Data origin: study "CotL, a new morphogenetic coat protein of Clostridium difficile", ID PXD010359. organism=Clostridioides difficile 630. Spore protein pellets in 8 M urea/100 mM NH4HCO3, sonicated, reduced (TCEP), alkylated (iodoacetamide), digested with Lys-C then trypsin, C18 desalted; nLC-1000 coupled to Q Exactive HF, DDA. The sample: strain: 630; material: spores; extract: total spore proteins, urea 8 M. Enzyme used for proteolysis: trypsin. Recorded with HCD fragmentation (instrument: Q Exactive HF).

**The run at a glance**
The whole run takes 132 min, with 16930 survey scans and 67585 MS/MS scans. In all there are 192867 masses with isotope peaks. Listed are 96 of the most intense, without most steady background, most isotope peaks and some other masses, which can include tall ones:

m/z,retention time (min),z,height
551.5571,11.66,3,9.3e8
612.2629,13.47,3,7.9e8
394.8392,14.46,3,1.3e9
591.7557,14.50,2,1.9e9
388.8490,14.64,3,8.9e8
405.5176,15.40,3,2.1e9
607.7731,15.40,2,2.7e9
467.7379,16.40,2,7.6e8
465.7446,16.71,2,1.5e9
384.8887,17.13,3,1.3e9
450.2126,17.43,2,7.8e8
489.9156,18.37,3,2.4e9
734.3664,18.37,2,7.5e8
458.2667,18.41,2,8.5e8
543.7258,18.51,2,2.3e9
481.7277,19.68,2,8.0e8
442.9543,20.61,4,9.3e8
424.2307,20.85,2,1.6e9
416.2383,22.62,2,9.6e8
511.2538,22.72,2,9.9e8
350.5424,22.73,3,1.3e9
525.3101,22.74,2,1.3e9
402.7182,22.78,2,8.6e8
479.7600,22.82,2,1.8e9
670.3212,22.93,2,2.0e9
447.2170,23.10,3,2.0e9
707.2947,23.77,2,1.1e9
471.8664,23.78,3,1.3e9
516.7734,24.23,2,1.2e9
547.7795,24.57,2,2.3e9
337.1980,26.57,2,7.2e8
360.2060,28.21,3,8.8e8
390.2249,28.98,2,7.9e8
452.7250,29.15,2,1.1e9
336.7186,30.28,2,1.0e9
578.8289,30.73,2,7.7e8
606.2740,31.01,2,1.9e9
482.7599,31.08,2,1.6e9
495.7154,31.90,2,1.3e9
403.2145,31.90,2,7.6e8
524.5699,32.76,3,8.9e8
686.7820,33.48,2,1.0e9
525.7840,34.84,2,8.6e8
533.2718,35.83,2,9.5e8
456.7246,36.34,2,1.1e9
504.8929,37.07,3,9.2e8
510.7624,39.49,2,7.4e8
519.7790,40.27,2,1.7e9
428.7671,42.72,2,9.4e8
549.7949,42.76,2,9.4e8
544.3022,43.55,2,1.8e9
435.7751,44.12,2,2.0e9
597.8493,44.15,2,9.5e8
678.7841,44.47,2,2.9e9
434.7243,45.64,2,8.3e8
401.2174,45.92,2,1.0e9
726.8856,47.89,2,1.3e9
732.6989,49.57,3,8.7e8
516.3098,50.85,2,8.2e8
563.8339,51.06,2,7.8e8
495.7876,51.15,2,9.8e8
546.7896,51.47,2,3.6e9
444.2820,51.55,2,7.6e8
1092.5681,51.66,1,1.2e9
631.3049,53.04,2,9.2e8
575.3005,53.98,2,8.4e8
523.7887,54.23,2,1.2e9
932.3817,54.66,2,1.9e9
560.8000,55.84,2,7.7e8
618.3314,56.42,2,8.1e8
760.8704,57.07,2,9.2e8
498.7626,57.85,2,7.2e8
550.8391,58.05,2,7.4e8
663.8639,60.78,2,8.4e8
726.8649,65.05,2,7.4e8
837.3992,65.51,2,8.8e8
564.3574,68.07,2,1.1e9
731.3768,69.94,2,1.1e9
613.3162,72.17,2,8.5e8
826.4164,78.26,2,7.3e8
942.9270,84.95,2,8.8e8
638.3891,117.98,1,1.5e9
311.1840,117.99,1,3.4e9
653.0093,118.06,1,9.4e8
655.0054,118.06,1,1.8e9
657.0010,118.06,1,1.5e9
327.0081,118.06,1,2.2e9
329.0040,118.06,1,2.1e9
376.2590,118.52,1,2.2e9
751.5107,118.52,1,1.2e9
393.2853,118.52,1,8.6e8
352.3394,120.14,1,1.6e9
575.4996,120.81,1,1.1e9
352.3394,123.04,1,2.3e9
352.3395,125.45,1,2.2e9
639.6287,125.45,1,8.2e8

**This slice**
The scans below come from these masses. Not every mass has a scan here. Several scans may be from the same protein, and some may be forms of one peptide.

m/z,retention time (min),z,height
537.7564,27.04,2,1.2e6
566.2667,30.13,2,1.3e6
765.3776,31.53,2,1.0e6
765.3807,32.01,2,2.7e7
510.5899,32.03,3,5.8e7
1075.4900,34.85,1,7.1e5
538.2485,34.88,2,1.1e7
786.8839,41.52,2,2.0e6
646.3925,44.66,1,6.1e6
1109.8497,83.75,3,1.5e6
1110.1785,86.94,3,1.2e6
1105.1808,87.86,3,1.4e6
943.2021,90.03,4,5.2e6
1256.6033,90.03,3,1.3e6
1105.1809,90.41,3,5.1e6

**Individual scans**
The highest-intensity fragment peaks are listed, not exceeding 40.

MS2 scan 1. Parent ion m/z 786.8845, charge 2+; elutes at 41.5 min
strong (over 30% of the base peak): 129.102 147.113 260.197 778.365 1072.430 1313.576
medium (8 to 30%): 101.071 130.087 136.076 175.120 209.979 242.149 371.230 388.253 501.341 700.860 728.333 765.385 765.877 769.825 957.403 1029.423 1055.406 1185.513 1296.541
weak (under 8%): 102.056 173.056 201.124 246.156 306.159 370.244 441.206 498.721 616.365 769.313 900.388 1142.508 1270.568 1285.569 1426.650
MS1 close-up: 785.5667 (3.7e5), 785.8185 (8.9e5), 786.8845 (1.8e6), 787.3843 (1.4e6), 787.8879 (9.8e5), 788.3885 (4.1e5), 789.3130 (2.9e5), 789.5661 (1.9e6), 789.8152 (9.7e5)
Annotated peaks: 101.07 = imm. Q; 102.06 = imm. E; 129.10 = y1-H2O; 130.09 = y1-NH3; 147.11 = y1; 173.06 = b1; 242.15 = internal-IQ; 260.20 = y2; 370.24 = y3-H2O; 371.23 = y3-NH3; 388.25 = y3; 501.34 = y4; 616.37 = y5; 700.86 = y12^2; 728.33 = b6; 778.37 = p-NH3^2; 957.40 = b8; 1055.41 = b9-NH3; 1072.43 = b9; 1185.51 = b10; 1285.57 = a11; 1296.54 = b11-NH3; 1313.58 = b11; 1426.65 = b12
Best hit: [Carbamyl]-EGIRNDNDDIQIK
How sure: fairly high
Source protein: Spore coat protein (sipL, Q181G7)

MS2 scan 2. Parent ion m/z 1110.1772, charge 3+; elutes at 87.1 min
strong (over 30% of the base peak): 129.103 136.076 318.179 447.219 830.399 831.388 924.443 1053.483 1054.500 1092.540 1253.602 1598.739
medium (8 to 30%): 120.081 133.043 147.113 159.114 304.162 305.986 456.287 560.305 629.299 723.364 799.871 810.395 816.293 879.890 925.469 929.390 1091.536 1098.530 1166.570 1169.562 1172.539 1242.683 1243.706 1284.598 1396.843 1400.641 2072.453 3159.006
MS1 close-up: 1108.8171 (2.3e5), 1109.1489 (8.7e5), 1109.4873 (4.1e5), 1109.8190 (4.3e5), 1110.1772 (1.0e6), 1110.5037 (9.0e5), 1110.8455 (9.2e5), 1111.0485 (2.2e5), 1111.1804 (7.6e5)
Annotated peaks: 129.10 = y1-H2O; 133.04 = imm. C(cam); 136.08 = imm. Y; 147.11 = y1; 318.18 = y3; 447.22 = y4; 560.31 = y5; 723.36 = y6; 799.87 = y14^2; 810.40 = y7; 816.29 = b7; 879.89 = y15^2; 924.44 = y8; 929.39 = b8; 1053.48 = y9; 1166.57 = y10; 1253.60 = y11; 1400.64 = y12; 1598.74 = y14
Best hit: NDN[Deamidated]DDIQIKDIVSVC[Carbamidomethyl]PTM[Oxidation]SIENSYIEGNK
How sure: low
Alternatives: N[Deamidated]DNDDIQIKDIVSVC[Carbamidomethyl]PTM[Oxidation]SIENSYIEGNK - very low; NDNDDIQ[Deamidated]IKDIVSVC[Carbamidomethyl]PTM[Oxidation]SIENSYIEGNK - very low
Source protein: Spore coat protein (sipL, Q181G7)

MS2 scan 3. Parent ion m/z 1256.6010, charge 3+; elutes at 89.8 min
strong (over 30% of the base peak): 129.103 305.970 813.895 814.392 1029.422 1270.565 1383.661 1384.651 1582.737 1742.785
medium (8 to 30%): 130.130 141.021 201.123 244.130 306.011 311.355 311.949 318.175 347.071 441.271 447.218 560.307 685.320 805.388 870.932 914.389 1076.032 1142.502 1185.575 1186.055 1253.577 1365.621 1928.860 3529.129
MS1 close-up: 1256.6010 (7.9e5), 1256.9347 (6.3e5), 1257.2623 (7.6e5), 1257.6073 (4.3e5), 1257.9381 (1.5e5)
Annotated peaks: 129.10 = y1-H2O; 201.12 = internal-SI; 244.13 = y2-NH3; 318.18 = y3; 447.22 = y4; 560.31 = y5; 685.32 = b6; 805.39 = b14-NH3^2; 813.90 = b14^2; 814.39 = b14^2 13C; 914.39 = b8; 1029.42 = b9; 1142.50 = b10; 1253.58 = y11; 1270.57 = b11; 1365.62 = b12-H2O; 1383.66 = b12; 1384.65 = y12; 1582.74 = y14; 1742.79 = y15; 1928.86 = y17
Best hit: EGIRNDNDDIQIKDIVSVC[Carbamidomethyl]PTMSIENSYIEGNK via the M+1 peak
How sure: fairly high
Source protein: Spore coat protein (sipL, Q181G7)

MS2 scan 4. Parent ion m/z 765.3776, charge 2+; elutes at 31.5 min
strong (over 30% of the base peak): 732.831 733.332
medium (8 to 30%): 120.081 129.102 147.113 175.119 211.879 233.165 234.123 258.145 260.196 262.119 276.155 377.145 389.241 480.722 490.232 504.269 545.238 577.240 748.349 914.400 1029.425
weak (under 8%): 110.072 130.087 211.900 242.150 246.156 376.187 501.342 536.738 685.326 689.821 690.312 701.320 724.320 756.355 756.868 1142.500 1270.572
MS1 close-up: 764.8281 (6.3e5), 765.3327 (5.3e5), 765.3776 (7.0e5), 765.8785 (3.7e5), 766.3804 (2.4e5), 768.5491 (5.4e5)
Against scan 1, this peptide measures about 43.01 Da lighter. Recurring here: that scan's y1, y2 and y4. Moved by the same mass: that scan's b6 to 685.33, b8 to 914.40, b9 to 1029.43, b10 to 1142.50, b11 to 1270.57.
Annotated peaks: 129.10 = y1-H2O; 130.09 = y1-NH3; 147.11 = y1; 260.20 = y2; 501.34 = y4; 685.33 = b6; 756.87 = p-NH3^2; 914.40 = b8; 1029.43 = b9; 1142.50 = b10; 1270.57 = b11
Best hit: EGIRNDNDDIQIK
How sure: high
Source protein: Spore coat protein (sipL, Q181G7)

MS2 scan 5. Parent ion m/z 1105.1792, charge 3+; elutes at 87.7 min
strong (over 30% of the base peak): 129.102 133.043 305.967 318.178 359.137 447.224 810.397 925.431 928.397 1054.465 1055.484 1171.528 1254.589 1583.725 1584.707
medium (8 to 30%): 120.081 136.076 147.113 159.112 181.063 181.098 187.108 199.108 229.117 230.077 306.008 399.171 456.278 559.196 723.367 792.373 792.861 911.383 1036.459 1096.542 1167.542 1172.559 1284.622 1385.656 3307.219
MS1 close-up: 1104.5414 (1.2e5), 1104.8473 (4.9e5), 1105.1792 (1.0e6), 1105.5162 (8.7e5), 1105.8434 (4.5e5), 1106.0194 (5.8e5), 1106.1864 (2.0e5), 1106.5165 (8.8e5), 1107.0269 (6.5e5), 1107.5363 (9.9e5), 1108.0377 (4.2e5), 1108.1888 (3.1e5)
Annotated peaks: 129.10 = y1-H2O; 133.04 = imm. C(cam); 136.08 = imm. Y; 147.11 = y1; 159.11 = internal-VS-CO; 181.10 = internal-PT-H2O; 187.11 = internal-VS; 199.11 = internal-PT; 229.12 = internal-DI; 230.08 = b2; 318.18 = y3; 359.14 = internal-C[Carbamidomethyl]PT; 447.22 = y4; 723.37 = y6; 792.37 = y14^2; 810.40 = y7; 911.38 = b8-NH3; 925.43 = y8; 928.40 = b8; 1036.46 = y9-H2O; 1054.47 = y9; 1167.54 = y10; 1171.53 = b10; 1254.59 = y11; 1284.62 = b11; 1583.73 = y14
Best hit: NDNDDIQIKDIVSVC[Carbamidomethyl]PTMSIEN[Deamidated]SYIEGNK via the M+1 peak
How sure: fairly high
Source protein: Spore coat protein (sipL, Q181G7)

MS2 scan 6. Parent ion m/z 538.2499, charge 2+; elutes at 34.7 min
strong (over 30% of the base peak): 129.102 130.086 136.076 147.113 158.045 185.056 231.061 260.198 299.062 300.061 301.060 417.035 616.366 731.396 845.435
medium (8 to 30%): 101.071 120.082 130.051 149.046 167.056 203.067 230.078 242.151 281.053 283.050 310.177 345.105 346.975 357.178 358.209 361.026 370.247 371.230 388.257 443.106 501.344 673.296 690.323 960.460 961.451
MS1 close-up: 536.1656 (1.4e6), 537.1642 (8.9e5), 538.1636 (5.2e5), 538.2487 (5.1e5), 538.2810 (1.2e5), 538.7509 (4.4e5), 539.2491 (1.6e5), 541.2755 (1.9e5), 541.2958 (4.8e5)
Against scan 4, this peptide measures about 454.26 Da lighter. Shared peaks include scan 4's y1, y2 and y4.
Annotated peaks: 101.07 = imm. Q; 129.10 = y1-H2O; 130.09 = y1-NH3; 147.11 = y1; 203.07 = a2; 231.06 = b2; 260.20 = y2; 345.11 = b3; 357.18 = internal-DIQ; 370.25 = y3-H2O; 371.23 = y3-NH3; 388.26 = y3; 443.11 = b4-NH3; 501.34 = y4; 616.37 = y5; 731.40 = y6; 845.44 = y7; 960.46 = y8
Best hit: N[Deamidated]DNDDIQIK
How sure: fairly high
Source protein: Spore coat protein (sipL, Q181G7)

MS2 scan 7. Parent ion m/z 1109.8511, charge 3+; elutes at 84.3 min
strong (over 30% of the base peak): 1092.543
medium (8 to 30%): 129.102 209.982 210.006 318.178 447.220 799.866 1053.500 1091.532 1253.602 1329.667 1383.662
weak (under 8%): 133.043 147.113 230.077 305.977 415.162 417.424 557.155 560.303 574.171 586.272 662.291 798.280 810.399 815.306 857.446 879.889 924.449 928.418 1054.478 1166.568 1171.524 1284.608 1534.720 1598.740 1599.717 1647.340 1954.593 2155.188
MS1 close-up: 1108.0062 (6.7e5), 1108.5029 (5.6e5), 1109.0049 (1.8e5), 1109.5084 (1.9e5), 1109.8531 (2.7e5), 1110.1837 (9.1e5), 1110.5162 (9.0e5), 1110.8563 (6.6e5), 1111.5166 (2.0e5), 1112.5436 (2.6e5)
Annotated peaks: 129.10 = y1-H2O; 133.04 = imm. C(cam); 147.11 = y1; 230.08 = b2; 318.18 = y3; 447.22 = y4; 557.16 = b5-NH3; 560.30 = y5; 574.17 = b5; 586.27 = b10^2; 799.87 = y14^2; 810.40 = y7; 879.89 = y15^2; 924.45 = y8; 1166.57 = y10; 1171.52 = b10; 1253.60 = y11; 1284.61 = b11; 1383.66 = b12; 1598.74 = y14
Best hit: NDNDDIQIKDIVSVC[Carbamidomethyl]PTM[Oxidation]SIENSYIEGNK
How sure: high
Source protein: Spore coat protein (sipL, Q181G7)

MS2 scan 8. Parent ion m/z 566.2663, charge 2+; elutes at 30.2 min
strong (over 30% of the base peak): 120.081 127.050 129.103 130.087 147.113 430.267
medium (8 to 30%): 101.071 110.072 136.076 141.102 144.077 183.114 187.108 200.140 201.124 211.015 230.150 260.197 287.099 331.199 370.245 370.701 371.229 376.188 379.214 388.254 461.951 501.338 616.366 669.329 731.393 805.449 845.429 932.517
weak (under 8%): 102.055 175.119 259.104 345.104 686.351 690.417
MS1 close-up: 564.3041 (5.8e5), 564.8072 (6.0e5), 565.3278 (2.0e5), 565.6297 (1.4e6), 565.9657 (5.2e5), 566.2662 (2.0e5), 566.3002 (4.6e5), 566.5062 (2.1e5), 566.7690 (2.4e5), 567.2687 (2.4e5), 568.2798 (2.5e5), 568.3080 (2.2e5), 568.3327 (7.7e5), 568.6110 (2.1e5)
Against scan 6, the neutral mass is about 56.03 Da heavier. The peaks in common include that scan's y1, y2, y3, y4, y5, y6 and y7. Moved by the same mass: that scan's b2 to 287.10.
Annotated peaks: 101.07 = imm. Q; 129.10 = y1-H2O; 130.09 = y1-NH3; 144.08 = a1; 147.11 = y1; 259.10 = a2; 260.20 = y2; 287.10 = b2; 345.10 = internal-DND; 370.25 = y3-H2O; 371.23 = y3-NH3; 388.25 = y3; 501.34 = y4; 616.37 = y5; 731.39 = y6; 845.43 = y7
Best hit: [Carbamidomethyl]-NDNDDIQIK
How sure: medium
Source protein: Spore coat protein (sipL, Q181G7), if the peptide is right

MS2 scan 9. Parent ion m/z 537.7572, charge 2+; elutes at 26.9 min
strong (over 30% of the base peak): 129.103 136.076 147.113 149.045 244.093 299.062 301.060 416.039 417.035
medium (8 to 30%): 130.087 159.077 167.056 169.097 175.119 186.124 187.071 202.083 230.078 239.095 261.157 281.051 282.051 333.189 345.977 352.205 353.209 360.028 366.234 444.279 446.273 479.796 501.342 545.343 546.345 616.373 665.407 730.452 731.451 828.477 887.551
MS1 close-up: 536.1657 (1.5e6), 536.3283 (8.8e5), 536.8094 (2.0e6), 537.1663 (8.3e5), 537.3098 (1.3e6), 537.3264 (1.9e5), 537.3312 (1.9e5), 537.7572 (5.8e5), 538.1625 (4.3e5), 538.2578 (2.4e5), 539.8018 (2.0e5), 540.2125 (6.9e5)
Against scan 6, the neutral mass is about 0.99 Da lighter. Recurring here: that scan's y1, y4 and y5. Moved by the same mass: scan 6's b2 to 230.08.
Annotated peaks: 129.10 = y1-H2O; 130.09 = y1-NH3; 147.11 = y1; 202.08 = a2; 230.08 = b2; 501.34 = y4; 616.37 = y5
Best hit: NDNDDIQIK
How sure: fairly high
Source protein: Spore coat protein (sipL, Q181G7)

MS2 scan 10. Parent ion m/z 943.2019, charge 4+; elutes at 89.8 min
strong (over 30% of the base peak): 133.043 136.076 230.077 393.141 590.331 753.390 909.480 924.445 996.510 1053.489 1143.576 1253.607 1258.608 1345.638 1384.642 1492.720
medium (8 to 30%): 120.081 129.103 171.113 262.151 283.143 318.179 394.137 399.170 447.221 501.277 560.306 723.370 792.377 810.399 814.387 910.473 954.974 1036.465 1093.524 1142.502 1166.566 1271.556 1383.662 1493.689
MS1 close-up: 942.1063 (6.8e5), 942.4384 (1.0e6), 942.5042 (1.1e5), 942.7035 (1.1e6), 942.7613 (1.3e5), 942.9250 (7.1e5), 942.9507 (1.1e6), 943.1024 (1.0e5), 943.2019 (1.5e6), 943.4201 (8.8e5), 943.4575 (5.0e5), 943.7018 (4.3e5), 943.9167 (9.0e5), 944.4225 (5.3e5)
Annotated peaks: 129.10 = y1-H2O; 133.04 = imm. C(cam); 136.08 = imm. Y; 318.18 = y3; 447.22 = y4; 560.31 = y5; 723.37 = y6; 810.40 = y7; 814.39 = b14^2; 924.45 = y8; 954.97 = b17-H2O^2; 1036.47 = y9-NH3; 1053.49 = y9; 1093.52 = b19^2; 1142.50 = b10; 1166.57 = y10; 1253.61 = y11; 1271.56 = b11; 1384.64 = b12
Best hit: EGIRNDNDDIQ[Deamidated]IKDIVSVC[Carbamidomethyl]PTMSIENSYIEGNK via the M+2 peak
How sure: low
Alternatives: EGIRNDN[Deamidated]DDIQIKDIVSVC[Carbamidomethyl]PTMSIENSYIEGNK via the M+2 peak - very low; EGIRN[Deamidated]DNDDIQIKDIVSVC[Carbamidomethyl]PTMSIENSYIEGNK via the M+2 peak - very low
Source protein: Spore coat protein (sipL, Q181G7)

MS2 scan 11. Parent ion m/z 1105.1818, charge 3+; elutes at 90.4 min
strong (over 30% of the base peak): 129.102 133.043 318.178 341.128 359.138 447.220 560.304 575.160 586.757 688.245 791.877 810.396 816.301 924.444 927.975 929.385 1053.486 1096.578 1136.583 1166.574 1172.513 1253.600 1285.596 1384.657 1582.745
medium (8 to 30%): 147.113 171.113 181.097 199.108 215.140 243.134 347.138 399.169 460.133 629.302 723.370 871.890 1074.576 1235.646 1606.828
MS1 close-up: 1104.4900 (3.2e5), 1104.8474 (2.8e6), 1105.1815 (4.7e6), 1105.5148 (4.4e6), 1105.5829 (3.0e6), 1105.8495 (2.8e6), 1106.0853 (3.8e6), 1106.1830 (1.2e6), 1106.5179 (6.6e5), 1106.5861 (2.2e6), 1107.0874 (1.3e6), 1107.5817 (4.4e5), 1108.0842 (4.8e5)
Annotated peaks: 129.10 = y1-H2O; 133.04 = imm. C(cam); 147.11 = y1; 171.11 = internal-PT-CO; 181.10 = internal-PT-H2O; 199.11 = internal-PT; 215.14 = internal-IE-CO; 243.13 = internal-IE; 318.18 = y3; 341.13 = internal-C[Carbamidomethyl]PT-H2O; 347.14 = internal-SVC[Carbamidomethyl]; 359.14 = internal-C[Carbamidomethyl]PT; 447.22 = y4; 460.13 = b4; 560.30 = y5; 575.16 = b5; 586.76 = b10^2; 688.25 = b6; 723.37 = y6; 791.88 = y14^2; 810.40 = y7; 816.30 = b7; 871.89 = y15^2; 924.44 = y8; 929.39 = b8; 1053.49 = y9; 1166.57 = y10; 1172.51 = b10; 1253.60 = y11; 1285.60 = b11; 1384.66 = b12; 1582.75 = y14
Best hit: N[Deamidated]DNDDIQIKDIVSVC[Carbamidomethyl]PTMSIENSYIEGNK via the M+1 peak
How sure: medium
Alternatives: NDN[Deamidated]DDIQIKDIVSVC[Carbamidomethyl]PTMSIENSYIEGNK via the M+1 peak - very low
Source protein: Spore coat protein (sipL, Q181G7)

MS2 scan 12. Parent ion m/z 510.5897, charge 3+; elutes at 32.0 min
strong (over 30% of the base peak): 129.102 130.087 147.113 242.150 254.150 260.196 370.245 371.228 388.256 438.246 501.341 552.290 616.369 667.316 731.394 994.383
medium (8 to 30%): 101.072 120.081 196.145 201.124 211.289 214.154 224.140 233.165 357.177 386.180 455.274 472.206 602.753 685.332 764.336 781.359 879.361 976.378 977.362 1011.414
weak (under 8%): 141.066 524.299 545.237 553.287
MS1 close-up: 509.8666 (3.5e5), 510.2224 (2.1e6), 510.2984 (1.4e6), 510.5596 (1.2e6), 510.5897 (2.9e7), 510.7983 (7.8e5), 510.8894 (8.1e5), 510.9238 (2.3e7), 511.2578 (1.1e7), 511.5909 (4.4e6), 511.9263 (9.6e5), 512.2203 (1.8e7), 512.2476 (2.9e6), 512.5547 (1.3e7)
Same neutral mass as scan 4, in a different charge state and at about the same time. Shared peaks include scan 4's b6, y1, y2 and y4.
Annotated peaks: 101.07 = imm. Q; 129.10 = y1-H2O; 130.09 = y1-NH3; 147.11 = y1; 214.15 = internal-IQ-CO; 242.15 = internal-IQ; 260.20 = y2; 357.18 = internal-DIQ; 370.25 = y3-H2O; 371.23 = y3-NH3; 386.18 = internal-RND; 388.26 = y3; 438.25 = b4-H2O; 472.21 = internal-DDIQ; 501.34 = y4; 552.29 = b5-H2O; 616.37 = y5; 667.32 = b6-H2O; 685.33 = b6; 731.39 = y6; 781.36 = b7-H2O; 1011.41 = b9-H2O
Best hit: EGIRNDNDDIQIK
How sure: high
Source protein: Spore coat protein (sipL, Q181G7)

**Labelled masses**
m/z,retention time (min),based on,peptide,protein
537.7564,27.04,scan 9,NDNDDIQIK,sipL
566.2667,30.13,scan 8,[Carbamidomethyl]-NDNDDIQIK (uncertain),"sipL, if the peptide is right"
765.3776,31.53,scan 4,EGIRNDNDDIQIK,sipL
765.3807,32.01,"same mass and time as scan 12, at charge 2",EGIRNDNDDIQIK,sipL
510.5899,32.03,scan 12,EGIRNDNDDIQIK,sipL
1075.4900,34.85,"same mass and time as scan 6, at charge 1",N[Deamidated]DNDDIQIK,sipL
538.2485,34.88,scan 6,N[Deamidated]DNDDIQIK,sipL
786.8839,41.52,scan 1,[Carbamyl]-EGIRNDNDDIQIK,sipL
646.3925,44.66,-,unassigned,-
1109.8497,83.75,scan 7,NDNDDIQIKDIVSVC[Carbamidomethyl]PTM[Oxidation]SIENSYIEGNK,sipL
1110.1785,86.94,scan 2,NDN[Deamidated]DDIQIKDIVSVC[Carbamidomethyl]PTM[Oxidation]SIENSYIEGNK (uncertain),sipL
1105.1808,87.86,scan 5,NDNDDIQIKDIVSVC[Carbamidomethyl]PTMSIEN[Deamidated]SYIEGNK via the M+1 peak,sipL
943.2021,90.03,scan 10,EGIRNDNDDIQ[Deamidated]IKDIVSVC[Carbamidomethyl]PTMSIENSYIEGNK via the M+2 peak (uncertain),sipL
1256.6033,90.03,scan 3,EGIRNDNDDIQIKDIVSVC[Carbamidomethyl]PTMSIENSYIEGNK via the M+1 peak,sipL
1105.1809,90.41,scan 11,N[Deamidated]DNDDIQIKDIVSVC[Carbamidomethyl]PTMSIENSYIEGNK via the M+1 peak (uncertain),sipL

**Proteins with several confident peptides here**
- Scans 1, 2, 3, 4, 5, 6, 7, 9, 10, 11 and 12: 4 peptides of Spore coat protein (sipL, Q181G7). These scans cover residues 329-361 of its 516 residues. Scan 8 may belong here too.